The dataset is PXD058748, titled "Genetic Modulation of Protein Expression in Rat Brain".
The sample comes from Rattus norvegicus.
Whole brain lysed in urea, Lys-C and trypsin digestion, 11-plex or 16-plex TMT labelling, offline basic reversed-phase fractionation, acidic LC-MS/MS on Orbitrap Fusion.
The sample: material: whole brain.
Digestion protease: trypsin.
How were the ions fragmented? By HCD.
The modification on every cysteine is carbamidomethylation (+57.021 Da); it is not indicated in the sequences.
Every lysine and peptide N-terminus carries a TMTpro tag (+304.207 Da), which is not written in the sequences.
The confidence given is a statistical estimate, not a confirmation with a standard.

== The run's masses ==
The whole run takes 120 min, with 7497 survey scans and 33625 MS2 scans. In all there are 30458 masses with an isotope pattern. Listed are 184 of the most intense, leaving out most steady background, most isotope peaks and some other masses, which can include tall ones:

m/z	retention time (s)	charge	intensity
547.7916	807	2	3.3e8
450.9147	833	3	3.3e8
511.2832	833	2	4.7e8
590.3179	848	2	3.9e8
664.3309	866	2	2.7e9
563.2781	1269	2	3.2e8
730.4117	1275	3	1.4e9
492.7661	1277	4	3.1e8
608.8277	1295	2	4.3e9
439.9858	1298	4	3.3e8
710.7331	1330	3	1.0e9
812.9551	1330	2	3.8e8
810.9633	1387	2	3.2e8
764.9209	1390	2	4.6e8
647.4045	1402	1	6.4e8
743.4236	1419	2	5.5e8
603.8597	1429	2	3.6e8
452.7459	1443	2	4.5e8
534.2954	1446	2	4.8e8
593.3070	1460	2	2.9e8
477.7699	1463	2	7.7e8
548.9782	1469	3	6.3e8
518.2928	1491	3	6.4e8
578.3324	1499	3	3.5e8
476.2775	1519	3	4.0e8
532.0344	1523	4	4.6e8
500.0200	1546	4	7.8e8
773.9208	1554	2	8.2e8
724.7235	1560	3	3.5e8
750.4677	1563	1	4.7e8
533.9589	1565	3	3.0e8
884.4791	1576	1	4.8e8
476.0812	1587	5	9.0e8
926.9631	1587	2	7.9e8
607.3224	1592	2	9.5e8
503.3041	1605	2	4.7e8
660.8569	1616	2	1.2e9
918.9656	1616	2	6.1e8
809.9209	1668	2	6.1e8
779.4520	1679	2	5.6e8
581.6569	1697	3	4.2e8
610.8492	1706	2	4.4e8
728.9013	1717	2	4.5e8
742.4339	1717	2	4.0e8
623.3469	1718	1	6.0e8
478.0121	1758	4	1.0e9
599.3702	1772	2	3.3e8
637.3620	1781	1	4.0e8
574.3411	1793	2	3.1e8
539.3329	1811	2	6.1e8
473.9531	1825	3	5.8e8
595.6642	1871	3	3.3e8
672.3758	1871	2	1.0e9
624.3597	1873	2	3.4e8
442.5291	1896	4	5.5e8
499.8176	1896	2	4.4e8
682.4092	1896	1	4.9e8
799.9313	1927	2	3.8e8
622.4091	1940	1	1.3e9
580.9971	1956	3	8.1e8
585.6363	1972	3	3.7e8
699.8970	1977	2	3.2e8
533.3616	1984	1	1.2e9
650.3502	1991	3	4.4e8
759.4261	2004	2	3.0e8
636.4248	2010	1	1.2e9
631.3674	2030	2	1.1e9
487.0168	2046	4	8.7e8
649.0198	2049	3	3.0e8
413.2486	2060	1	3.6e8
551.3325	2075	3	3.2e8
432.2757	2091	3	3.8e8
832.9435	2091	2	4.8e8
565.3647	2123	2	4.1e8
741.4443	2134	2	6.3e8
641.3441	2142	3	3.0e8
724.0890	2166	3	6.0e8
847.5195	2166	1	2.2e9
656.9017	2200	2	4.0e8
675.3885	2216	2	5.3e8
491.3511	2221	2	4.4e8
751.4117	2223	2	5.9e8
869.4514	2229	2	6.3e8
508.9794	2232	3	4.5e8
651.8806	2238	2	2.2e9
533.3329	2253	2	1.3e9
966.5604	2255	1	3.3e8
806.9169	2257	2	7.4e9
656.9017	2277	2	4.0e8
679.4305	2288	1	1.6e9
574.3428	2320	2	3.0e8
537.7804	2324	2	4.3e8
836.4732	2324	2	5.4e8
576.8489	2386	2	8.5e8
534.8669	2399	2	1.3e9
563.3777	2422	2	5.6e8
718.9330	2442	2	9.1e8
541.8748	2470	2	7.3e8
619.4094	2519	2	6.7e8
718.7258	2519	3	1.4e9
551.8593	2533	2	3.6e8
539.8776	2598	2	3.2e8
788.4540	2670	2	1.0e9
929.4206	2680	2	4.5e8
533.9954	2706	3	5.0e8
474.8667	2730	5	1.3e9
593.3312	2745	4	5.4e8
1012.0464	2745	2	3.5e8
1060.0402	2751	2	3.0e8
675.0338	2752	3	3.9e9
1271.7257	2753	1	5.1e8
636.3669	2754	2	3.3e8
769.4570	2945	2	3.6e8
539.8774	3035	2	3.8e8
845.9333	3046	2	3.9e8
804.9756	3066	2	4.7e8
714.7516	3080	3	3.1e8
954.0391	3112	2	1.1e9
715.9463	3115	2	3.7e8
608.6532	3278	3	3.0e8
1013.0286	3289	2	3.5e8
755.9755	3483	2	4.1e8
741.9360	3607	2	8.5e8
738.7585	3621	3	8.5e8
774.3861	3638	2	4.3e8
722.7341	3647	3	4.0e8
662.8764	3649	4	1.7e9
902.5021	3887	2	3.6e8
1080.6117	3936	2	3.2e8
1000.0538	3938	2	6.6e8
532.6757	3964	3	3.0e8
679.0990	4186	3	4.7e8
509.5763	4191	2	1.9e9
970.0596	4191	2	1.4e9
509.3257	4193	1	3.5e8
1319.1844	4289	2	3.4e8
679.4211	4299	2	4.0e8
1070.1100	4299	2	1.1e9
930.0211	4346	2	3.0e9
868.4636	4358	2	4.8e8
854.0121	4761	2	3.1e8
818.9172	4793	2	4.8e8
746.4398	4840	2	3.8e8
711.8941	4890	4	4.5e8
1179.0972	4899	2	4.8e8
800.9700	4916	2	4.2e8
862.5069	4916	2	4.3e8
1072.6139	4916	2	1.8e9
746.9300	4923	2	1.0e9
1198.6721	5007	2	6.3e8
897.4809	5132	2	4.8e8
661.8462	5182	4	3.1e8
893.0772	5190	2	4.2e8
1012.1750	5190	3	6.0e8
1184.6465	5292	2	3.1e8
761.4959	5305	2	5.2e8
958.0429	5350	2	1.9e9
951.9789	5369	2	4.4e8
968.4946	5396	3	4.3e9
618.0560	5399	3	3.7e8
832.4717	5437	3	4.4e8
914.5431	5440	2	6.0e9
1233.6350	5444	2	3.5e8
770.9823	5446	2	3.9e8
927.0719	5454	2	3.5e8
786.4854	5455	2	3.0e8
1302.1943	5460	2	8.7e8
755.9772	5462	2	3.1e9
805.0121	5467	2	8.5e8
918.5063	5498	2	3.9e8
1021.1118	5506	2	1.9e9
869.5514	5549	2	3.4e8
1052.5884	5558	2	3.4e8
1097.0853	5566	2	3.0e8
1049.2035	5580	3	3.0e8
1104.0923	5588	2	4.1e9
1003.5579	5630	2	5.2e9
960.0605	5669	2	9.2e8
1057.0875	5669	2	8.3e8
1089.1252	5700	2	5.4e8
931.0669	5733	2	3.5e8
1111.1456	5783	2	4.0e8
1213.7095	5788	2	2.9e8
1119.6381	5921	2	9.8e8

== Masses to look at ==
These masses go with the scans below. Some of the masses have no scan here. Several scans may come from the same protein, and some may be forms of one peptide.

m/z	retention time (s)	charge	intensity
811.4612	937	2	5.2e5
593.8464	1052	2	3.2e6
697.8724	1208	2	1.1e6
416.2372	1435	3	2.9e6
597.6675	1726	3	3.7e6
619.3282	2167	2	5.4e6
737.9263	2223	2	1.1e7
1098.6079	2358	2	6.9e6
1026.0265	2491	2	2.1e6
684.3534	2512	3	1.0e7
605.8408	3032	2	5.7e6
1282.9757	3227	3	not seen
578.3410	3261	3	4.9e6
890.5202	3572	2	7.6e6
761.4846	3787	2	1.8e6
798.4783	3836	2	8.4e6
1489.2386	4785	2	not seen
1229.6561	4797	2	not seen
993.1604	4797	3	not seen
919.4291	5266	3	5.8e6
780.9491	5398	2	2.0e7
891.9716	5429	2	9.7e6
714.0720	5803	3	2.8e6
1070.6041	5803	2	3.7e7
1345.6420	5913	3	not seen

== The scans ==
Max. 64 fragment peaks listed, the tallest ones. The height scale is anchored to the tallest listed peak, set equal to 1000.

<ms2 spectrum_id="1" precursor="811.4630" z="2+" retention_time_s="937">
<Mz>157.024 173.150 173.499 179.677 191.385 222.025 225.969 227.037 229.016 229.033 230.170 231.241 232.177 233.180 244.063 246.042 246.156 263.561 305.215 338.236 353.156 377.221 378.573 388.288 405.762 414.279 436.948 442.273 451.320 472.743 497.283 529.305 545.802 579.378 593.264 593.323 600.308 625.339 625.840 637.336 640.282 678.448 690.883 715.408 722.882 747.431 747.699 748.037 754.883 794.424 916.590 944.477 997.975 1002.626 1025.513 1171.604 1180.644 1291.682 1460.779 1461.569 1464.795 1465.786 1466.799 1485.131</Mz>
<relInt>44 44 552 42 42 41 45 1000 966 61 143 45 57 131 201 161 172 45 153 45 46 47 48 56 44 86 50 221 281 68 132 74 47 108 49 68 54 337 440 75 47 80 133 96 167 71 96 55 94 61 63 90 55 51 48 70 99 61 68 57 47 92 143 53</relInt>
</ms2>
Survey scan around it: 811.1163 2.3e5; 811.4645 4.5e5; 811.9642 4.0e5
Proposed peptide: HSGASAEVQK
Posterior probability: 0.90
From: DnaJ homolog subfamily C member 7 (Dnajc7, A0A0G2K435)
Peak identities: 451.320 -> y1+ | 579.378 -> y2+ | 678.448 -> y3+ | 1180.644 -> y9+ | 442.273 -> b1+ | 529.305 -> b2+ | 944.477 -> b7+ | 472.743 -> b7++ | 1171.604 -> b9+ | 414.279 -> a1+ | 305.215 -> tag ion

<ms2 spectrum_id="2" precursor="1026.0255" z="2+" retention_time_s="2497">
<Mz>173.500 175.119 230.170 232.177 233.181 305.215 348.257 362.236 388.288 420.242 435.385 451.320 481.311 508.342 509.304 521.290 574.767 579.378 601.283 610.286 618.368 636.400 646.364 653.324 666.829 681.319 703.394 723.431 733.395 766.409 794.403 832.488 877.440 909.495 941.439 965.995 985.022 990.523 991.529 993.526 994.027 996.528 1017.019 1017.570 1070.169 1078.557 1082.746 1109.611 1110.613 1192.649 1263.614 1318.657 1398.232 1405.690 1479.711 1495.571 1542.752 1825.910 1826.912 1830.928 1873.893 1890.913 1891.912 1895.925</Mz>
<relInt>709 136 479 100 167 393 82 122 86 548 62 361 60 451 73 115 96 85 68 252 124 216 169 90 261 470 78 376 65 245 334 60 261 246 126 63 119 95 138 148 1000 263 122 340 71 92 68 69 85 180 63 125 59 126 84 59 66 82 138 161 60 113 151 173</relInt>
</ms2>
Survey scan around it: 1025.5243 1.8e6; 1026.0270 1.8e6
Proposed peptide: GFHSGEDNALITTAASR
Posterior probability: 0.98
From: Dystonin (Dst, A0A8I5ZQD4)
Peak identities: 175.119 -> y1+ | 832.488 -> y8+ | 1017.570 -> y10+ | 1318.657 -> y13+ | 1405.690 -> y14+ | 1542.752 -> y15+ | 362.236 -> b1+ | 509.304 -> b2+ | 646.364 -> b3+ | 733.395 -> b4+ | 574.767 -> b8++ | 610.286 -> b9++ | 666.829 -> b10++ | 601.283 -> b9-H2O++ | 481.311 -> a2+ | 618.368 -> a3+ | 1017.019 -> precursor-H2O++ | 305.215 -> tag ion
Apparently also in the isolation window: DTCIM[Oxidation]ISGESGAGK, 2+, precursor 1025.53. Ions: 451.320 -> y1+ | 508.342 -> y2+ | 521.290 -> b2+ | 579.378 -> y3+ | 636.400 -> y4+ | 681.319 -> b3+ | 723.431 -> y5+ | 794.403 -> b4+ | 909.495 -> y7+ | 941.439 -> b5+ | 996.528 -> y8+ | 1109.611 -> y9+

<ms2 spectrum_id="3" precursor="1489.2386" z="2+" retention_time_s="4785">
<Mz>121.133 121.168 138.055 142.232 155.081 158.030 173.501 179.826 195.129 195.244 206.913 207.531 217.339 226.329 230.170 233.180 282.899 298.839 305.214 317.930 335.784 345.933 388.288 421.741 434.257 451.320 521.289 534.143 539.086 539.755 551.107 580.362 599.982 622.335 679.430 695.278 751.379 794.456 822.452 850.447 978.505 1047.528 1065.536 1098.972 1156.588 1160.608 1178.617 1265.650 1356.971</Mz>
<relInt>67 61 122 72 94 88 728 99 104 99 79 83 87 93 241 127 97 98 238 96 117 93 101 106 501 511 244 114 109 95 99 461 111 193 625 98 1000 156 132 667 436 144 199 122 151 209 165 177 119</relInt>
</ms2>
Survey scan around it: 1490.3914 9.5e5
Proposed peptide: ESTEVQSLSLEEGEMETDVEK
Posterior probability: 0.99
From: A-kinase anchor protein 12 (Akap12, Q5QD51)
Peak identities: 451.320 -> y1+ | 580.362 -> y2+ | 679.430 -> y3+ | 794.456 -> y4+ | 434.257 -> b1+ | 521.289 -> b2+ | 622.335 -> b3+ | 751.379 -> b4+ | 850.447 -> b5+ | 978.505 -> b6+ | 1065.536 -> b7+ | 1178.617 -> b8+ | 1265.650 -> b9+ | 1047.528 -> b7-H2O+ | 1160.608 -> b8-H2O+ | 822.452 -> a5+ | 305.214 -> tag ion

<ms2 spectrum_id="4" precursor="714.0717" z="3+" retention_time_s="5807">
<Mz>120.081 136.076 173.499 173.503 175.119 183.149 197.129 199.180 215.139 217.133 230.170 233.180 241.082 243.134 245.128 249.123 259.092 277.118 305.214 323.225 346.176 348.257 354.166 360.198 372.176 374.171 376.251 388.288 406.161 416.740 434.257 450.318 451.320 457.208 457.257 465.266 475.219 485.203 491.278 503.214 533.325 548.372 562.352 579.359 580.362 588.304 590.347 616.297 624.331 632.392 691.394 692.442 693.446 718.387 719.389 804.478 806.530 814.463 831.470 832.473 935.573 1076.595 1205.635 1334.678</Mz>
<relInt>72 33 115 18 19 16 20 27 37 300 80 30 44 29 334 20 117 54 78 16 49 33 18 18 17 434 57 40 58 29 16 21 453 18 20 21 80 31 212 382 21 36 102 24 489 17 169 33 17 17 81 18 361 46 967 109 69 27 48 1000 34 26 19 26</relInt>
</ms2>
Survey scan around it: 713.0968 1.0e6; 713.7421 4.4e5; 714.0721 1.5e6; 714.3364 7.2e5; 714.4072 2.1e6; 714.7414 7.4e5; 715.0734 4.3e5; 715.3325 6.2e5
Proposed peptide: ADVEIPFEEILEK
Posterior probability: 0.99
From: Wolframin ER transmembrane glycoprotein (Wfs1, E9PT53)
Peak identities: 451.320 -> y1+ | 580.362 -> y2+ | 693.446 -> y3+ | 806.530 -> y4+ | 935.573 -> y5+ | 376.251 -> b1+ | 491.278 -> b2+ | 590.347 -> b3+ | 719.389 -> b4+ | 832.473 -> b5+ | 1076.595 -> b7+ | 1205.635 -> b8+ | 1334.678 -> b9+ | 814.463 -> b5-H2O+ | 348.257 -> a1+ | 562.352 -> a3+ | 691.394 -> a4+ | 804.478 -> a5+ | 215.139 -> int EI-CO | 217.133 -> int PF-CO | 241.082 -> int EE-H2O | 243.134 -> int EI | 245.128 -> int PF | 249.123 -> int FE-CO | 259.092 -> int EE | 277.118 -> int FE | 354.166 -> int EEI-H2O | 372.176 -> int EEI | 374.171 -> int PFE | 406.161 -> int FEE | 503.214 -> int PFEE | 616.297 -> int PFEEI | 120.081 -> immonium F | 305.214 -> tag ion

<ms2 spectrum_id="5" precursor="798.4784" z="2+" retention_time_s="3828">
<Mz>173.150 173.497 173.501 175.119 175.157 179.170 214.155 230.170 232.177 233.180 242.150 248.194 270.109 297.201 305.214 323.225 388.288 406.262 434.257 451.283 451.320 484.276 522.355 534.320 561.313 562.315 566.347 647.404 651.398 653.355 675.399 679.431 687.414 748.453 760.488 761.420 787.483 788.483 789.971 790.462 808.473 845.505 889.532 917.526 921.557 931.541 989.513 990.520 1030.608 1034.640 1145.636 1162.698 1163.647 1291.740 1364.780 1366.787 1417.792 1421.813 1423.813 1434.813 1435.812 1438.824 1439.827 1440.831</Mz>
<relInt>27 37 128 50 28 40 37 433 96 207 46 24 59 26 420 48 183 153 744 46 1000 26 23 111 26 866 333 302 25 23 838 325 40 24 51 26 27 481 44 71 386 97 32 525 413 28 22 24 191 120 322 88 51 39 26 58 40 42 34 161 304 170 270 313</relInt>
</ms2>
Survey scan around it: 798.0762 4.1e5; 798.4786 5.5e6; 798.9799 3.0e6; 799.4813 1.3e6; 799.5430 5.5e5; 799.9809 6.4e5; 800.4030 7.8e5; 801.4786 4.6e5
Proposed peptide: EQIIELDK
Posterior probability: 0.99
From: Dystonin (Dst, A0A8I5ZQD4)
Peak identities: 451.320 -> y1+ | 566.347 -> y2+ | 679.431 -> y3+ | 808.473 -> y4+ | 921.557 -> y5+ | 1034.640 -> y6+ | 1162.698 -> y7+ | 434.257 -> b1+ | 562.315 -> b2+ | 675.399 -> b3+ | 788.483 -> b4+ | 917.526 -> b5+ | 1030.608 -> b6+ | 1145.636 -> b7+ | 790.462 -> y4-H2O+ | 406.262 -> a1+ | 534.320 -> a2+ | 647.404 -> a3+ | 760.488 -> a4+ | 889.532 -> a5+ | 789.971 -> precursor-NH3++ | 214.155 -> int QI-CO | 242.150 -> int QI | 484.276 -> int QIIE | 305.214 -> tag ion

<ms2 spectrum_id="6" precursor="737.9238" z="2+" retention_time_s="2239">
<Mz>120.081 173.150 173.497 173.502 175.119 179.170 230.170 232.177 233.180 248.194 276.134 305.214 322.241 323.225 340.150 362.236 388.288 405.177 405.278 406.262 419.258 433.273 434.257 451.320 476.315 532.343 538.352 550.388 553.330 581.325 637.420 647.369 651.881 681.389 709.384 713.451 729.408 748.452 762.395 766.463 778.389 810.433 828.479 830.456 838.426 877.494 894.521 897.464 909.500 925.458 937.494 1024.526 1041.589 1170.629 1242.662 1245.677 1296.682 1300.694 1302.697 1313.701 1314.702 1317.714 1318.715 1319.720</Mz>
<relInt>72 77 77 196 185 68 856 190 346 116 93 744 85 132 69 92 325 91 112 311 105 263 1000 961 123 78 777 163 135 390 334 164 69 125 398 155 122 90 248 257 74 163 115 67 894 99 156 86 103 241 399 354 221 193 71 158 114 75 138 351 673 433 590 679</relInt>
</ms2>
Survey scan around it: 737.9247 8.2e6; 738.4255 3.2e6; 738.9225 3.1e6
Proposed peptide: EFQEVSK
Posterior probability: 0.99
From: Dystonin (Dst, A0A8I5ZQD4)
Peak identities: 451.320 -> y1+ | 538.352 -> y2+ | 637.420 -> y3+ | 766.463 -> y4+ | 894.521 -> y5+ | 1041.589 -> y6+ | 434.257 -> b1+ | 581.325 -> b2+ | 709.384 -> b3+ | 838.426 -> b4+ | 937.494 -> b5+ | 1024.526 -> b6+ | 748.452 -> y4-H2O+ | 877.494 -> y5-NH3+ | 406.262 -> a1+ | 553.330 -> a2+ | 681.389 -> a3+ | 810.433 -> a4+ | 909.500 -> a5+ | 729.408 -> precursor-NH3++ | 276.134 -> int FQ | 405.177 -> int FQE | 120.081 -> immonium F | 305.214 -> tag ion

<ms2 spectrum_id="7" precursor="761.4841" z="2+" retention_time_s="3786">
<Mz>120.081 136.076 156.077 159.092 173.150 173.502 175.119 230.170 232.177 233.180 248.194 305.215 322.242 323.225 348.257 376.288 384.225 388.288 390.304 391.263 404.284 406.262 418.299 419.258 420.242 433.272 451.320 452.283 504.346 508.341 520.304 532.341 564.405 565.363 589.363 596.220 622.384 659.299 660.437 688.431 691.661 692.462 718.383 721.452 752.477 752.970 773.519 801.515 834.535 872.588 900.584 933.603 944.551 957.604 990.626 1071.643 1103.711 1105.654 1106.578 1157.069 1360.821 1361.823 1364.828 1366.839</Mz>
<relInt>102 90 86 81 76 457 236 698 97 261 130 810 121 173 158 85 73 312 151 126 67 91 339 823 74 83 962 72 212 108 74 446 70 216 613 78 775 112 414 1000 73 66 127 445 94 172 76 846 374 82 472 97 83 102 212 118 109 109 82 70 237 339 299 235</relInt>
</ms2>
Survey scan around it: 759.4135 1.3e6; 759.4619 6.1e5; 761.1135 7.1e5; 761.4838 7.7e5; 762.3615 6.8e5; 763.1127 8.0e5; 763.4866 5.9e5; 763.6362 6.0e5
Proposed peptide: NLGVIVGNK
Posterior probability: 0.99
From: SP100 nuclear antigen (Sp100, A0A8I6GKN6)
Peak identities: 451.320 -> y1+ | 565.363 -> y2+ | 622.384 -> y3+ | 721.452 -> y4+ | 834.535 -> y5+ | 933.603 -> y6+ | 990.626 -> y7+ | 1103.711 -> y8+ | 419.258 -> b1+ | 532.341 -> b2+ | 589.363 -> b3+ | 688.431 -> b4+ | 801.515 -> b5+ | 900.584 -> b6+ | 957.604 -> b7+ | 1071.643 -> b8+ | 391.263 -> a1+ | 504.346 -> a2+ | 660.437 -> a4+ | 773.519 -> a5+ | 872.588 -> a6+ | 752.477 -> precursor-H2O++ | 752.970 -> precursor-NH3++ | 384.225 -> int IVGN | 305.215 -> tag ion

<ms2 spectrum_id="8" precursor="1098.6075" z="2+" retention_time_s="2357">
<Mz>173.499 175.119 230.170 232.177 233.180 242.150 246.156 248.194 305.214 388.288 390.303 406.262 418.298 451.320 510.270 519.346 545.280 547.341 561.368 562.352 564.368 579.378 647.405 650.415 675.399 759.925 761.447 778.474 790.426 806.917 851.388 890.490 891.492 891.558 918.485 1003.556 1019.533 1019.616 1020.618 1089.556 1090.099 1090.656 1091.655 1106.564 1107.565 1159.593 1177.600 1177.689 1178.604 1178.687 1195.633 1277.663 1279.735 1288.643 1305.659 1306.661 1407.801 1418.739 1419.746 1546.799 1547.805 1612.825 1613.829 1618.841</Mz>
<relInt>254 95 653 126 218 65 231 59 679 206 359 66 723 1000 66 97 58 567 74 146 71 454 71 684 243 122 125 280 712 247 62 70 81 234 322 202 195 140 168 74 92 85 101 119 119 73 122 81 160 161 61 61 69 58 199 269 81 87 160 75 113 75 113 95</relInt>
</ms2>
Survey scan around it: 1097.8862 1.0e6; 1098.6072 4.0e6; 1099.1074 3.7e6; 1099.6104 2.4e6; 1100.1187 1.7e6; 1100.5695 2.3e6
Proposed peptide: LEQDQTSAQLQAQK
Posterior probability: 0.99
From: Dystonin (Dst, A0A8I5ZQD4)
Peak identities: 451.320 -> y1+ | 579.378 -> y2+ | 650.415 -> y3+ | 778.474 -> y4+ | 891.558 -> y5+ | 1019.616 -> y6+ | 1090.656 -> y7+ | 1177.689 -> y8+ | 418.298 -> b1+ | 547.341 -> b2+ | 675.399 -> b3+ | 790.426 -> b4+ | 918.485 -> b5+ | 1019.533 -> b6+ | 1106.564 -> b7+ | 1177.600 -> b8+ | 1305.659 -> b9+ | 1418.739 -> b10+ | 1546.799 -> b11+ | 561.368 -> y2-H2O+ | 562.352 -> y2-NH3+ | 761.447 -> y4-NH3+ | 1159.593 -> b8-H2O+ | 1288.643 -> b9-NH3+ | 390.303 -> a1+ | 519.346 -> a2+ | 647.405 -> a3+ | 890.490 -> a5+ | 1277.663 -> a9+ | 1090.099 -> precursor-NH3++ | 242.150 -> int QL | 305.214 -> tag ion | 1020.618 -> y6+ isotope | 1091.655 -> y7+ isotope | 1107.565 -> b7+ isotope | 1178.604 -> b8+ isotope | 1306.661 -> b9+ isotope | 1547.805 -> b11+ isotope

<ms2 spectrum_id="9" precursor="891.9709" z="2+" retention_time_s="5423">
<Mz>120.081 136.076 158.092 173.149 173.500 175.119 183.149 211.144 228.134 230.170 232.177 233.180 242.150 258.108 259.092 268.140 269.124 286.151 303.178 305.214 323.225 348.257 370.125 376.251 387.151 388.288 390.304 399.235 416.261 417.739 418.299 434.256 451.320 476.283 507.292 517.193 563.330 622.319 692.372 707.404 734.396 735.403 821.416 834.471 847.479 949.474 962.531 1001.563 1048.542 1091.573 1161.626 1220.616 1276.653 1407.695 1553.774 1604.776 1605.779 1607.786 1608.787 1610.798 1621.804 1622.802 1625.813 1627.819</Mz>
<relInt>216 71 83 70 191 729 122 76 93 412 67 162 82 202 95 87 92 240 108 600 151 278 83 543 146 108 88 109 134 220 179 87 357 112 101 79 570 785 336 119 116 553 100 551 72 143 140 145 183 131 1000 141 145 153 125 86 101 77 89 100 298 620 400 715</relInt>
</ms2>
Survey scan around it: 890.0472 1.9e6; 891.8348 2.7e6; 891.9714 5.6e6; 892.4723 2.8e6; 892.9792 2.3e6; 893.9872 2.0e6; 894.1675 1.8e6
Proposed peptide: AMDLVQEEFLQR
Posterior probability: 0.99
From: MYG1 exonuclease (Myg1, Q641W2)
Peak identities: 175.119 -> y1+ | 303.178 -> y2+ | 416.261 -> y3+ | 563.330 -> y4+ | 692.372 -> y5+ | 821.416 -> y6+ | 949.474 -> y7+ | 1048.542 -> y8+ | 1161.626 -> y9+ | 1276.653 -> y10+ | 1407.695 -> y11+ | 376.251 -> b1+ | 507.292 -> b2+ | 622.319 -> b3+ | 735.403 -> b4+ | 834.471 -> b5+ | 962.531 -> b6+ | 1091.573 -> b7+ | 1220.616 -> b8+ | 158.092 -> y1-NH3+ | 286.151 -> y2-NH3+ | 399.235 -> y3-NH3+ | 348.257 -> a1+ | 707.404 -> a4+ | 228.134 -> int VQ | 242.150 -> int LQ | 258.108 -> int QE | 259.092 -> int EE | 387.151 -> int QEE | 120.081 -> immonium F | 305.214 -> tag ion

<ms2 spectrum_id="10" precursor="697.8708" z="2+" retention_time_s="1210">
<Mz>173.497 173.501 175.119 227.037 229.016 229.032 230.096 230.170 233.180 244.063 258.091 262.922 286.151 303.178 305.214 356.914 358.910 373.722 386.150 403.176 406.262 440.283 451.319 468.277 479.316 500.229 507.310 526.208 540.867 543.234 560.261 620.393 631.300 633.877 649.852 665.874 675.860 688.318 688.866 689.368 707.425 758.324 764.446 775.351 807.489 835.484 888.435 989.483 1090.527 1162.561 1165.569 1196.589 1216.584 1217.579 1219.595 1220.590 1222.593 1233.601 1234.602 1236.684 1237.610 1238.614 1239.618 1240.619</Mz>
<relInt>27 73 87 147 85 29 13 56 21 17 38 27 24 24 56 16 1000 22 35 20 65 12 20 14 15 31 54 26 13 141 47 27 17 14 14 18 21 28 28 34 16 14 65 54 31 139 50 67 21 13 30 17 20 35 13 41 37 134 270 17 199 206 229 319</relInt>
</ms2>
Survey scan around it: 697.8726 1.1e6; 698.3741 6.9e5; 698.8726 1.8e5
Proposed peptide: TTLSGAPCQR
Posterior probability: 0.99
From: Coagulation factor XII (F12, D3ZTE0)
Peak identities: 175.119 -> y1+ | 303.178 -> y2+ | 560.261 -> y4+ | 631.300 -> y5+ | 688.318 -> y6+ | 775.351 -> y7+ | 888.435 -> y8+ | 989.483 -> y9+ | 406.262 -> b1+ | 507.310 -> b2+ | 620.393 -> b3+ | 707.425 -> b4+ | 764.446 -> b5+ | 835.484 -> b6+ | 286.151 -> y2-NH3+ | 543.234 -> y4-NH3+ | 758.324 -> y7-NH3+ | 479.316 -> a2+ | 807.489 -> a6+ | 688.866 -> precursor-H2O++ | 386.150 -> int PCQ | 305.214 -> tag ion | 689.368 -> precursor-H2O++ isotope

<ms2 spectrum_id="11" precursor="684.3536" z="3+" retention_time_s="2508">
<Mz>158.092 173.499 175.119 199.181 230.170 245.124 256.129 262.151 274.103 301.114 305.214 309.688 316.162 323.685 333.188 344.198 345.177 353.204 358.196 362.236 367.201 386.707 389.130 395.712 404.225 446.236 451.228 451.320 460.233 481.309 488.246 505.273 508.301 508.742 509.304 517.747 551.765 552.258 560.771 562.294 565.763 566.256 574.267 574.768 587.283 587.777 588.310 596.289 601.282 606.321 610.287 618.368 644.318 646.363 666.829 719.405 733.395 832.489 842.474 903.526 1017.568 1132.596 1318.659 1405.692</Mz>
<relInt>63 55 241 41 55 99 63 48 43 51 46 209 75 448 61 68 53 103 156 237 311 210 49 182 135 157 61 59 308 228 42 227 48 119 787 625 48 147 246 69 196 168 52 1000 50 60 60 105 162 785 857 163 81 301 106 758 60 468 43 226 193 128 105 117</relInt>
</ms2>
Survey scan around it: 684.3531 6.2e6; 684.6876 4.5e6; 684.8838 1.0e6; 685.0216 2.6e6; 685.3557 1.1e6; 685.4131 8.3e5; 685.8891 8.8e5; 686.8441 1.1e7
The same neutral mass as scan 2, at another charge and at about the same time. The peaks in common include scan 2's b8++, b9++, b10++, y1+, y8+, y10+, y13+ and y14+.
Proposed peptide: GFHSGEDNALITTAASR
Posterior probability: 0.99
From: Dystonin (Dst, A0A8I5ZQD4)
Peak identities: 175.119 -> y1+ | 262.151 -> y2+ | 333.188 -> y3+ | 404.225 -> y4+ | 505.273 -> y5+ | 606.321 -> y6+ | 719.405 -> y7+ | 832.489 -> y8+ | 903.526 -> y9+ | 1017.568 -> y10+ | 1132.596 -> y11+ | 1318.659 -> y13+ | 1405.692 -> y14+ | 362.236 -> b1+ | 509.304 -> b2+ | 646.363 -> b3+ | 323.685 -> b3++ | 733.395 -> b4+ | 367.201 -> b4++ | 395.712 -> b5++ | 460.233 -> b6++ | 517.747 -> b7++ | 574.768 -> b8++ | 610.287 -> b9++ | 666.829 -> b10++ | 158.092 -> y1-NH3+ | 245.124 -> y2-NH3+ | 316.162 -> y3-NH3+ | 488.246 -> y5-NH3+ | 588.310 -> y6-H2O+ | 358.196 -> b4-H2O++ | 386.707 -> b5-H2O++ | 451.228 -> b6-H2O++ | 508.742 -> b7-H2O++ | 565.763 -> b8-H2O++ | 566.256 -> b8-NH3++ | 601.282 -> b9-H2O++ | 481.309 -> a2+ | 618.368 -> a3+ | 274.103 -> int SGE | 301.114 -> int DNA | 345.177 -> int TTAA | 389.130 -> int SGED | 305.214 -> tag ion

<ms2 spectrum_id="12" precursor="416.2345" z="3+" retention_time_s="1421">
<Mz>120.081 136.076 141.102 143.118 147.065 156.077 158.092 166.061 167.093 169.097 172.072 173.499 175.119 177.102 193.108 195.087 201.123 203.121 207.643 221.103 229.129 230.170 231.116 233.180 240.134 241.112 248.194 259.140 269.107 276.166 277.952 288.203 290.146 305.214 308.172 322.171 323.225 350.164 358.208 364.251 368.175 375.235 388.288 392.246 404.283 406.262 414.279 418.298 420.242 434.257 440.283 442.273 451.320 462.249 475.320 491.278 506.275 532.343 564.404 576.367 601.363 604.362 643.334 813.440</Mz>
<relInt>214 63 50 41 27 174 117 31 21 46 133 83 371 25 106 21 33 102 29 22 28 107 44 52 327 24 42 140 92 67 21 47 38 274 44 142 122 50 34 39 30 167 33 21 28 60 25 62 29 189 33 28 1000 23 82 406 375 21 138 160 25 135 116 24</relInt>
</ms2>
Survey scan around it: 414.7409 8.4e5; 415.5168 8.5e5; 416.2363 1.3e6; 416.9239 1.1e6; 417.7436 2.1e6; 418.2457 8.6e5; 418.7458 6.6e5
Proposed peptide: EGIHMVTR
Posterior probability: 0.99
From: X-ray repair cross complementing 5 (Xrcc5, A0ABK0LB79)
Peak identities: 175.119 -> y1+ | 276.166 -> y2+ | 375.235 -> y3+ | 506.275 -> y4+ | 643.334 -> y5+ | 322.171 -> y5++ | 813.440 -> y7+ | 434.257 -> b1+ | 491.278 -> b2+ | 604.362 -> b3+ | 158.092 -> y1-NH3+ | 259.140 -> y2-NH3+ | 358.208 -> y3-NH3+ | 406.262 -> a1+ | 576.367 -> a3+ | 308.172 -> int GIH | 368.175 -> int HMV | 305.214 -> tag ion

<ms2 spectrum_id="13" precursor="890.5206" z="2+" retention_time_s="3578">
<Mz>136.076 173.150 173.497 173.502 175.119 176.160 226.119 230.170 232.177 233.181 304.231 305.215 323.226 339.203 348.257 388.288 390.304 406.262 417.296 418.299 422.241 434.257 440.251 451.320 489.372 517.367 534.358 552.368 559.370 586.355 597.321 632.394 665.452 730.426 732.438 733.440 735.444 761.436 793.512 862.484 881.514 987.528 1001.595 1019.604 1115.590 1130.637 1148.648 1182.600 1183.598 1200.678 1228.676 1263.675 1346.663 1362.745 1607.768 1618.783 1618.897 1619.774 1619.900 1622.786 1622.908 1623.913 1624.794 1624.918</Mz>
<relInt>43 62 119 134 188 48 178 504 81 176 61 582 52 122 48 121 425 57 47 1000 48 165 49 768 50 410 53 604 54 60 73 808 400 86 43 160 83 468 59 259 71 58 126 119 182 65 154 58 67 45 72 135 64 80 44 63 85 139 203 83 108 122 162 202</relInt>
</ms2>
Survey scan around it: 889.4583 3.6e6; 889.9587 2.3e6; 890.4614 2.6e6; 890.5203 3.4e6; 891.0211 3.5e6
Proposed peptide: LVDEEPQLTK
Posterior probability: 0.98
From: ATP binding cassette subfamily F member 2 (Abcf2, A0A096MIV5)
Peak identities: 451.320 -> y1+ | 552.368 -> y2+ | 665.452 -> y3+ | 793.512 -> y4+ | 1019.604 -> y6+ | 1148.648 -> y7+ | 1263.675 -> y8+ | 1362.745 -> y9+ | 418.299 -> b1+ | 517.367 -> b2+ | 632.394 -> b3+ | 761.436 -> b4+ | 987.528 -> b6+ | 1115.590 -> b7+ | 1228.676 -> b8+ | 534.358 -> y2-H2O+ | 1001.595 -> y6-H2O+ | 1130.637 -> y7-H2O+ | 390.304 -> a1+ | 489.372 -> a2+ | 733.440 -> a4+ | 1200.678 -> a8+ | 881.514 -> precursor-H2O++ | 226.119 -> int PQ | 339.203 -> int PQL | 440.251 -> int PQLT | 305.215 -> tag ion

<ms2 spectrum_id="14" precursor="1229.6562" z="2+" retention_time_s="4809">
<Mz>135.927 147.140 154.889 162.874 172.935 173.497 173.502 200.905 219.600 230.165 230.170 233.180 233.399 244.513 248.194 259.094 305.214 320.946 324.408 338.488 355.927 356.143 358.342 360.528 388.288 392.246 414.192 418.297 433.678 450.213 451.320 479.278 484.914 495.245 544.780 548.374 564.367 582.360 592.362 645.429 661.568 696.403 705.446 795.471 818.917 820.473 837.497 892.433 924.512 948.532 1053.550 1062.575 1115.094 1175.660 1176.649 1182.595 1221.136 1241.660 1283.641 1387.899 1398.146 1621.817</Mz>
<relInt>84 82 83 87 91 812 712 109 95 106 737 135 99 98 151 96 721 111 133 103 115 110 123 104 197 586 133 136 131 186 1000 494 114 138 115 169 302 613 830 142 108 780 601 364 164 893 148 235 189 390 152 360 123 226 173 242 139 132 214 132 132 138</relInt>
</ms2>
Proposed peptide: SSLLDQNLTEEEVNMK
Posterior probability: 0.99
From: Dystonin (Dst, A0A8I5ZQD4)
Peak identities: 451.320 -> y1+ | 582.360 -> y2+ | 696.403 -> y3+ | 795.471 -> y4+ | 924.512 -> y5+ | 1053.550 -> y6+ | 1182.595 -> y7+ | 1283.641 -> y8+ | 392.246 -> b1+ | 479.278 -> b2+ | 592.362 -> b3+ | 705.446 -> b4+ | 820.473 -> b5+ | 948.532 -> b6+ | 1062.575 -> b7+ | 1175.660 -> b8+ | 1621.817 -> y11-NH3+ | 564.367 -> a3+ | 1221.136 -> precursor-NH3++ | 259.094 -> int EE | 305.214 -> tag ion

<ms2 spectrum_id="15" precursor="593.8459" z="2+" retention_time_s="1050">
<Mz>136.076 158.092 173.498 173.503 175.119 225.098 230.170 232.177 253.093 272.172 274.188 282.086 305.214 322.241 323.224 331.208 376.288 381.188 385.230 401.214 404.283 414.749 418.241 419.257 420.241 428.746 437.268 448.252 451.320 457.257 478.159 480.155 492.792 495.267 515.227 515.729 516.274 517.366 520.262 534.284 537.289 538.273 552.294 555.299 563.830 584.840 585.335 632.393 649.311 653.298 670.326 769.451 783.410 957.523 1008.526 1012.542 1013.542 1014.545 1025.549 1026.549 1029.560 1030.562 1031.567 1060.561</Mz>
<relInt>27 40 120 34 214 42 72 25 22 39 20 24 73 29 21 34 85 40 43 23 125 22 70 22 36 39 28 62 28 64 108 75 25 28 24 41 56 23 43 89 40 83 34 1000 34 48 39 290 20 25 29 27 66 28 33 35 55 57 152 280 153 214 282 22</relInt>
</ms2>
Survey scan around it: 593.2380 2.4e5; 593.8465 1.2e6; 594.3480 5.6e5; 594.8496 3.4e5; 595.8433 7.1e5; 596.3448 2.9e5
Proposed peptide: VIDHSGVR
Posterior probability: 0.99
From: Tubulin-folding cofactor B (Tbcb, Q1RP74)
Peak identities: 175.119 -> y1+ | 274.188 -> y2+ | 331.208 -> y3+ | 418.241 -> y4+ | 555.299 -> y5+ | 670.326 -> y6+ | 783.410 -> y7+ | 404.283 -> b1+ | 517.366 -> b2+ | 632.393 -> b3+ | 769.451 -> b4+ | 385.230 -> b4++ | 428.746 -> b5++ | 457.257 -> b6++ | 158.092 -> y1-NH3+ | 401.214 -> y4-NH3+ | 537.289 -> y5-H2O+ | 538.273 -> y5-NH3+ | 653.298 -> y6-NH3+ | 448.252 -> b6-H2O++ | 376.288 -> a1+ | 584.840 -> precursor-H2O++ | 585.335 -> precursor-NH3++ | 225.098 -> int HS | 253.093 -> int DH | 381.188 -> int HSGV | 305.214 -> tag ion

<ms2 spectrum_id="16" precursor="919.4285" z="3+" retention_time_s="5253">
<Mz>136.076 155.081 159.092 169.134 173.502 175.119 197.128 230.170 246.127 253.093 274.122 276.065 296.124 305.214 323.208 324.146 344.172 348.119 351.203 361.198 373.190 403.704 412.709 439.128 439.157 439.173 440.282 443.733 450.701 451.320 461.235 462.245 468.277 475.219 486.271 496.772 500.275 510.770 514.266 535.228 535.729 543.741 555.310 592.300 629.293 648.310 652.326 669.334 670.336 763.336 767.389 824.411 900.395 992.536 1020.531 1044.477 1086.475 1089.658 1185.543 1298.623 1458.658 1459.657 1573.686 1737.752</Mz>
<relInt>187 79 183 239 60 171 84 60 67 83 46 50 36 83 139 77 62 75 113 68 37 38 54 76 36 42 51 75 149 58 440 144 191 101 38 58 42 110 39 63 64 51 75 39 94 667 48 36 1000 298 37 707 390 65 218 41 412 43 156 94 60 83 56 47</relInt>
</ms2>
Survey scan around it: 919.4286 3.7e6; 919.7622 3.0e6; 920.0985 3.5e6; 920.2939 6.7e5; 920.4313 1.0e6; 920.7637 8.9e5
Proposed peptide: YSDPGPVYDCLVWHDGETWR
Posterior probability: 0.99
From: Tripeptidyl-peptidase 2 (Tpp2, Q64560)
Peak identities: 175.119 -> y1+ | 361.198 -> y2+ | 462.245 -> y3+ | 648.310 -> y5+ | 763.336 -> y6+ | 900.395 -> y7+ | 450.701 -> y7++ | 1086.475 -> y8+ | 543.741 -> y8++ | 1185.543 -> y9+ | 1573.686 -> y12+ | 468.277 -> b1+ | 555.310 -> b2+ | 670.336 -> b3+ | 767.389 -> b4+ | 824.411 -> b5+ | 1020.531 -> b7+ | 1298.623 -> b9+ | 1458.658 -> b10+ | 344.172 -> y2-NH3+ | 535.228 -> y8-NH3++ | 652.326 -> b3-H2O+ | 440.282 -> a1+ | 992.536 -> a7+ | 155.081 -> int PG | 169.134 -> int PV-CO | 197.128 -> int PV | 246.127 -> int CL-CO | 253.093 -> int HD | 274.122 -> int CL | 276.065 -> int DC | 324.146 -> int WH | 351.203 -> int PGPV | 373.190 -> int CLV | 439.128 -> int YDC | 439.157 -> int HDGE | 439.173 -> int WHD | 475.219 -> int PVYD | 514.266 -> int PGPVY | 629.293 -> int PGPVYD | 136.076 -> immonium Y | 159.092 -> immonium W | 305.214 -> tag ion | 535.729 -> y8-NH3++ isotope | 1459.657 -> b10+ isotope

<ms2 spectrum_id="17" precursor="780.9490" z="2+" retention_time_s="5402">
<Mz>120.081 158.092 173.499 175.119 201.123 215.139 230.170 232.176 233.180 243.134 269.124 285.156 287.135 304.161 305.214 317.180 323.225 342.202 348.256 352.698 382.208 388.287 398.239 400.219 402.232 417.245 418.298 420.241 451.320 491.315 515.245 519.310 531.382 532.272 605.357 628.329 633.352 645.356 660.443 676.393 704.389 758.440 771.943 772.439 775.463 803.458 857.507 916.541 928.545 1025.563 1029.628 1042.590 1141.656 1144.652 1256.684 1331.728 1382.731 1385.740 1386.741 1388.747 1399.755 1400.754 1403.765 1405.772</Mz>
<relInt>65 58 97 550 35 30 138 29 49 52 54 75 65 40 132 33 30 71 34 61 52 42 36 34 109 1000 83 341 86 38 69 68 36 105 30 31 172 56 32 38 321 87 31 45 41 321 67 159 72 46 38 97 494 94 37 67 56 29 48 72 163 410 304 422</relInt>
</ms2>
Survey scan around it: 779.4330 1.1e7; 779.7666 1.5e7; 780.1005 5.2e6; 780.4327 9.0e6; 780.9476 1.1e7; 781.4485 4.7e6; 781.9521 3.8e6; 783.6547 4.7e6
Proposed peptide: DVNAVLIDLER
Posterior probability: 0.99
From: Double-stranded RNA-specific adenosine deaminase (Adar, P55266)
Peak identities: 175.119 -> y1+ | 304.161 -> y2+ | 417.245 -> y3+ | 532.272 -> y4+ | 645.356 -> y5+ | 758.440 -> y6+ | 857.507 -> y7+ | 928.545 -> y8+ | 1042.590 -> y9+ | 1141.656 -> y10+ | 420.241 -> b1+ | 519.310 -> b2+ | 633.352 -> b3+ | 704.389 -> b4+ | 803.458 -> b5+ | 916.541 -> b6+ | 1029.628 -> b7+ | 1144.652 -> b8+ | 158.092 -> y1-NH3+ | 287.135 -> y2-NH3+ | 400.219 -> y3-NH3+ | 515.245 -> y4-NH3+ | 628.329 -> y5-NH3+ | 1025.563 -> y9-NH3+ | 491.315 -> a2+ | 605.357 -> a3+ | 676.393 -> a4+ | 775.463 -> a5+ | 771.943 -> precursor-H2O++ | 772.439 -> precursor-NH3++ | 215.139 -> int LE-CO | 243.134 -> int LE | 285.156 -> int VNA | 342.202 -> int LID | 398.239 -> int NAVL | 305.214 -> tag ion

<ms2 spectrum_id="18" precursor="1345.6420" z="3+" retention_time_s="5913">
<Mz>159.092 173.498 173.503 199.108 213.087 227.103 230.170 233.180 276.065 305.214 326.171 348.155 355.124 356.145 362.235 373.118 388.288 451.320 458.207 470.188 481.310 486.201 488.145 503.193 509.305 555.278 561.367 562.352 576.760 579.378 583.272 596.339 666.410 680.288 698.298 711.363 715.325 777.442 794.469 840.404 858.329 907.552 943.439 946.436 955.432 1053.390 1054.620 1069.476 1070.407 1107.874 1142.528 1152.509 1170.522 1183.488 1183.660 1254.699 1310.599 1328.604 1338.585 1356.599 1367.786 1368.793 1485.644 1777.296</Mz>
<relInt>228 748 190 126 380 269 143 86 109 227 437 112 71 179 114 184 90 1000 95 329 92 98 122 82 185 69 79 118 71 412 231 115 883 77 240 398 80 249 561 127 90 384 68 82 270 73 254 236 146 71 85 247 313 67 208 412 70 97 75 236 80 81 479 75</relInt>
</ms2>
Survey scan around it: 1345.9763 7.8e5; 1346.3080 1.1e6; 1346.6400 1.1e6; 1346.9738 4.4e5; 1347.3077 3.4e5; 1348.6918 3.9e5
Proposed peptide: GFSDEDNTWEPEENLDCPDLIAEFLQSQK
Posterior probability: 0.99
From: Chromobox 1 (Cbx1, A0A8I5ZM96)
Peak identities: 451.320 -> y1+ | 579.378 -> y2+ | 666.410 -> y3+ | 794.469 -> y4+ | 907.552 -> y5+ | 1054.620 -> y6+ | 1183.660 -> y7+ | 1254.699 -> y8+ | 1367.786 -> y9+ | 362.235 -> b1+ | 509.305 -> b2+ | 596.339 -> b3+ | 711.363 -> b4+ | 840.404 -> b5+ | 955.432 -> b6+ | 1069.476 -> b7+ | 1170.522 -> b8+ | 1356.599 -> b9+ | 1485.644 -> b10+ | 561.367 -> y2-H2O+ | 562.352 -> y2-NH3+ | 777.442 -> y4-NH3+ | 1152.509 -> b8-H2O+ | 1338.585 -> b9-H2O+ | 481.310 -> a2+ | 1142.528 -> a8+ | 1328.604 -> a9+ | 199.108 -> int EP-CO | 213.087 -> int PD | 227.103 -> int EP | 276.065 -> int DC | 326.171 -> int PDL | 348.155 -> int AEF | 356.145 -> int EPE | 373.118 -> int DCP | 470.188 -> int PEEN | 486.201 -> int LDCP | 488.145 -> int DCPD | 503.193 -> int NLDC | 583.272 -> int PEENL | 698.298 -> int PEENLD | 159.092 -> immonium W | 305.214 -> tag ion | 1368.793 -> y9+ isotope

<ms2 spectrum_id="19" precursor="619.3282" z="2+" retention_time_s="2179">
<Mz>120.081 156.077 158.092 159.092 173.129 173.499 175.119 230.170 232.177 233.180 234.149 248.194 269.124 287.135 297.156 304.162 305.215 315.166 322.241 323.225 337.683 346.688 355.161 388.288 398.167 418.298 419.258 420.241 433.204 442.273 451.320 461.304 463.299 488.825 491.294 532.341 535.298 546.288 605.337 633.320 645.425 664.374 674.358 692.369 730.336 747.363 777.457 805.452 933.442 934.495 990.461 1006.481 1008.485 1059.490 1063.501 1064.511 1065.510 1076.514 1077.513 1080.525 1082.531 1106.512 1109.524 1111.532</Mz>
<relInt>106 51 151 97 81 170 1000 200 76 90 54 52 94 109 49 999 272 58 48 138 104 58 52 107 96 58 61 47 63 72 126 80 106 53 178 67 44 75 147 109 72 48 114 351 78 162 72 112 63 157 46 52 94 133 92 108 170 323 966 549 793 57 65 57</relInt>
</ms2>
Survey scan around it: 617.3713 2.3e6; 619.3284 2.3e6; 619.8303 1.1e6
Proposed peptide: WNSIEER
Posterior probability: 0.99
From: E3 ubiquitin-protein ligase CHIP (Stub1, A6HD62)
Peak identities: 175.119 -> y1+ | 304.162 -> y2+ | 433.204 -> y3+ | 546.288 -> y4+ | 633.320 -> y5+ | 747.363 -> y6+ | 491.294 -> b1+ | 605.337 -> b2+ | 692.369 -> b3+ | 805.452 -> b4+ | 934.495 -> b5+ | 158.092 -> y1-NH3+ | 287.135 -> y2-NH3+ | 730.336 -> y6-NH3+ | 674.358 -> b3-H2O+ | 463.299 -> a1+ | 664.374 -> a3+ | 777.457 -> a4+ | 297.156 -> int NSI-H2O | 315.166 -> int NSI | 159.092 -> immonium W | 305.215 -> tag ion

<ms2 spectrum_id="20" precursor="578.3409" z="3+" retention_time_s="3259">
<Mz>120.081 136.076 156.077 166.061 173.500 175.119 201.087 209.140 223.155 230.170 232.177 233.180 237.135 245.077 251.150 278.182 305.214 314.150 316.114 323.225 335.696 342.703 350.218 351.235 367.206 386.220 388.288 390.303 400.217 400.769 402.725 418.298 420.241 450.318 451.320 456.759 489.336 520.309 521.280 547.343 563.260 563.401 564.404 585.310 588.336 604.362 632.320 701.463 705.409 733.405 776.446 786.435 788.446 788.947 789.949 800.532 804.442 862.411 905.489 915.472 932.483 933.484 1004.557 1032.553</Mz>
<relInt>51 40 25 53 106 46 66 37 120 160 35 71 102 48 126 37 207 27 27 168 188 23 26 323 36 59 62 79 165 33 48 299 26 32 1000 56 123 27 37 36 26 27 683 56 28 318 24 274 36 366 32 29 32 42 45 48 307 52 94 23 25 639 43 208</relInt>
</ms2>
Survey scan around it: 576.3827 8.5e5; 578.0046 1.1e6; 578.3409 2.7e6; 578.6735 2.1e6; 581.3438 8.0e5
Proposed peptide: LHDELEQIK
Posterior probability: 0.99
From: Progesterone immunomodulatory binding factor 1 (Pibf1, D3ZU21)
Peak identities: 451.320 -> y1+ | 564.404 -> y2+ | 418.298 -> b1+ | 278.182 -> b2++ | 335.696 -> b3++ | 400.217 -> b4++ | 456.759 -> b5++ | 521.280 -> b6++ | 585.310 -> b7++ | 390.303 -> a1+ | 305.214 -> tag ion

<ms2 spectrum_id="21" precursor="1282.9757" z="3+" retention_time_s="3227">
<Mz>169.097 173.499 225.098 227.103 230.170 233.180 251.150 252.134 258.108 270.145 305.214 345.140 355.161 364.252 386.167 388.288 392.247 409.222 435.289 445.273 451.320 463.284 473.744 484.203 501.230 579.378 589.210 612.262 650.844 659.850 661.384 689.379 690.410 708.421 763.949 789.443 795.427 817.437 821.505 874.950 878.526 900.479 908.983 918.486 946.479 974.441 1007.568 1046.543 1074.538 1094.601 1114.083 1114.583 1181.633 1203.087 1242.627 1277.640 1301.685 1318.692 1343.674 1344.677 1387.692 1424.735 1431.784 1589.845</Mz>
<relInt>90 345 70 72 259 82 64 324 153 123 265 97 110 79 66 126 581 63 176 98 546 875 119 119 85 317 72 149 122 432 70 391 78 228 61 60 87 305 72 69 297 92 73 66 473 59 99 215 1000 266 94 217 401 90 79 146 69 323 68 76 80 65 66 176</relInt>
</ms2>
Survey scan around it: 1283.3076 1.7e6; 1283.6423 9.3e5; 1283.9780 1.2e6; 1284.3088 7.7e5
Proposed peptide: SAPEQEQPATVSQEEDQVSAIHSSEGLEQK
Posterior probability: 0.99
From: Erythrocyte membrane protein band 4.1-like 3 (Epb41l3, A6KF70)
Peak identities: 451.320 -> y1+ | 579.378 -> y2+ | 708.421 -> y3+ | 821.505 -> y4+ | 878.526 -> y5+ | 1007.568 -> y6+ | 1094.601 -> y7+ | 1181.633 -> y8+ | 1318.692 -> y9+ | 659.850 -> y9++ | 1431.784 -> y10+ | 1589.845 -> y12+ | 795.427 -> y12++ | 908.983 -> y14++ | 1203.087 -> y19++ | 392.247 -> b1+ | 463.284 -> b2+ | 689.379 -> b4+ | 817.437 -> b5+ | 946.479 -> b6+ | 1074.538 -> b7+ | 1242.627 -> b9+ | 1343.674 -> b10+ | 690.410 -> y3-H2O+ | 650.844 -> y9-H2O++ | 900.479 -> y14-NH3++ | 445.273 -> b2-H2O+ | 1424.735 -> b11-H2O+ | 364.252 -> a1+ | 435.289 -> a2+ | 661.384 -> a4+ | 789.443 -> a5+ | 918.486 -> a6+ | 1046.543 -> a7+ | 169.097 -> int AP | 225.098 -> int HS | 227.103 -> int PE | 251.150 -> int IH | 252.134 -> int PAT-H2O | 258.108 -> int EQ | 270.145 -> int PAT | 345.140 -> int SQE | 355.161 -> int PEQ | 386.167 -> int QEQ | 409.222 -> int SAIH | 484.203 -> int PEQE | 612.262 -> int PEQEQ | 305.214 -> tag ion | 1344.677 -> b10+ isotope

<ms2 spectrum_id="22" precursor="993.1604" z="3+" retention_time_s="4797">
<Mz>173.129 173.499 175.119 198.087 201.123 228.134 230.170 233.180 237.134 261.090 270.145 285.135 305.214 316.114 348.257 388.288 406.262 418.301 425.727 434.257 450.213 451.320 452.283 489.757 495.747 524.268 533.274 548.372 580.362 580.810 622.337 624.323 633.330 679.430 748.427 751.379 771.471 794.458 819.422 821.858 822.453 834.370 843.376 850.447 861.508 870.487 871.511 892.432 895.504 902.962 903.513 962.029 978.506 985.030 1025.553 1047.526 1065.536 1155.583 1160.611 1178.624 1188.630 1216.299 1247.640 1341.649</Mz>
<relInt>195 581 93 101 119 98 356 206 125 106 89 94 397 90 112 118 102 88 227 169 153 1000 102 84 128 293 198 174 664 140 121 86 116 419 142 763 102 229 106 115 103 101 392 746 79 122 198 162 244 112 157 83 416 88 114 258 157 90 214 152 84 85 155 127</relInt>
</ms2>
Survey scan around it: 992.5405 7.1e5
The same neutral mass as scan 3, in a different charge state and at about the same time. The peaks in common include that scan's b5+, b6+, b7+, b8+, y1+, y2+, y3+ and y4+.
Proposed peptide: ESTEVQSLSLEEGEMETDVEK
Posterior probability: 0.99
From: A-kinase anchor protein 12 (Akap12, Q5QD51)
Peak identities: 451.320 -> y1+ | 580.362 -> y2+ | 679.430 -> y3+ | 794.458 -> y4+ | 895.504 -> y5+ | 1155.583 -> y7+ | 1341.649 -> y9+ | 434.257 -> b1+ | 622.337 -> b3+ | 751.379 -> b4+ | 850.447 -> b5+ | 978.506 -> b6+ | 1065.536 -> b7+ | 1178.624 -> b8+ | 1047.526 -> b7-H2O+ | 1160.611 -> b8-H2O+ | 1247.640 -> b9-H2O+ | 406.262 -> a1+ | 822.453 -> a5+ | 173.129 -> int SL-CO | 201.123 -> int SL | 228.134 -> int VQ | 261.090 -> int EM | 316.114 -> int EEG | 305.214 -> tag ion

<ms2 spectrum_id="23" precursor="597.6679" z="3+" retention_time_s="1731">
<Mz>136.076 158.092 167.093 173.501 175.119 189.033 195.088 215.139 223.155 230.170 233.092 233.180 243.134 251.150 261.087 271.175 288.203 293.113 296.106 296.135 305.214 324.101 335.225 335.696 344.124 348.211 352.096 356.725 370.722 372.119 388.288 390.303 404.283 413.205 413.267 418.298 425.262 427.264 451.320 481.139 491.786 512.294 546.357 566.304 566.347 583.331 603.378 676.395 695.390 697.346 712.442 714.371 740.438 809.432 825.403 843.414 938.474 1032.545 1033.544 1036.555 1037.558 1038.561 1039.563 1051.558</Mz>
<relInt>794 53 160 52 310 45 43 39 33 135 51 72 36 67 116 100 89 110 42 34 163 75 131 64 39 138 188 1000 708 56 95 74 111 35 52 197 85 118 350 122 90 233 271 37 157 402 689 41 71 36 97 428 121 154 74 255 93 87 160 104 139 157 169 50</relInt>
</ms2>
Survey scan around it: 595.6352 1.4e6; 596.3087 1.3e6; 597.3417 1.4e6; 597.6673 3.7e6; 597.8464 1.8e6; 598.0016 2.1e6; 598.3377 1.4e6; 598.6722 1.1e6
Proposed peptide: LQGHLENEDK
Posterior probability: 0.99
From: Holocarboxylase synthetase (Hlcs, D4AA38)
Peak identities: 451.320 -> y1+ | 566.347 -> y2+ | 695.390 -> y3+ | 809.432 -> y4+ | 938.474 -> y5+ | 1051.558 -> y6+ | 418.298 -> b1+ | 546.357 -> b2+ | 603.378 -> b3+ | 740.438 -> b4+ | 370.722 -> b4++ | 427.264 -> b5++ | 491.786 -> b6++ | 1033.544 -> y6-H2O+ | 390.303 -> a1+ | 712.442 -> a4+ | 305.214 -> tag ion

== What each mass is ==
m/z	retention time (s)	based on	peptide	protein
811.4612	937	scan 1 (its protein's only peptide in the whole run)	HSGASAEVQK	Dnajc7 (rests on one peptide)
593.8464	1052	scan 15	VIDHSGVR	Tbcb
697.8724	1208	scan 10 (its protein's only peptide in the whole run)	TTLSGAPCQR	F12 (rests on one peptide)
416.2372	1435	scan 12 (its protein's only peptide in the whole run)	EGIHMVTR	Xrcc5 (rests on one peptide)
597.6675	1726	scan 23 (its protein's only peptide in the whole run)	LQGHLENEDK	Hlcs (rests on one peptide)
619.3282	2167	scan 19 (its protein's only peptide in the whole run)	WNSIEER	Stub1 (rests on one peptide)
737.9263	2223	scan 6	EFQEVSK	Dst
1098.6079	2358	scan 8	LEQDQTSAQLQAQK	Dst
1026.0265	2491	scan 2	GFHSGEDNALITTAASR	Dst
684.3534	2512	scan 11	GFHSGEDNALITTAASR	Dst
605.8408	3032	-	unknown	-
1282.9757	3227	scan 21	SAPEQEQPATVSQEEDQVSAIHSSEGLEQK	Epb41l3
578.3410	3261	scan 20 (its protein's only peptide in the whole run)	LHDELEQIK	Pibf1 (rests on one peptide)
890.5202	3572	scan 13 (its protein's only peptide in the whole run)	LVDEEPQLTK	Abcf2 (rests on one peptide)
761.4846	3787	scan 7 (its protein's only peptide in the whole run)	NLGVIVGNK	Sp100 (rests on one peptide)
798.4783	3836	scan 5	EQIIELDK	Dst
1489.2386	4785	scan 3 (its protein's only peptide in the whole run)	ESTEVQSLSLEEGEMETDVEK	Akap12 (rests on one peptide)
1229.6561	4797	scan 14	SSLLDQNLTEEEVNMK	Dst
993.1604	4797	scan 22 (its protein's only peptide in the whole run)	ESTEVQSLSLEEGEMETDVEK	Akap12 (rests on one peptide)
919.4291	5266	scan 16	YSDPGPVYDCLVWHDGETWR	Tpp2
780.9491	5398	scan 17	DVNAVLIDLER	Adar
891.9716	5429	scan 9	AMDLVQEEFLQR	Myg1
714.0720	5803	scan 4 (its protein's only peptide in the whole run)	ADVEIPFEEILEK	Wfs1 (rests on one peptide)
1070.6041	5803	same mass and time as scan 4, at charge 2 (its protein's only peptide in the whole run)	ADVEIPFEEILEK	Wfs1 (rests on one peptide)
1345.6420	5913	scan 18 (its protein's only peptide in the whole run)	GFSDEDNTWEPEENLDCPDLIAEFLQSQK	Cbx1 (rests on one peptide)

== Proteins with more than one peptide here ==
- Scans 2, 5, 6, 8, 11 and 14: 5 peptides of Dystonin (Dst, A0A8I5ZQD4). These scans cover residues 769-784, 5159-5165, 5952-5965, 6743-6750 and 7592-7608 of its 7701 residues.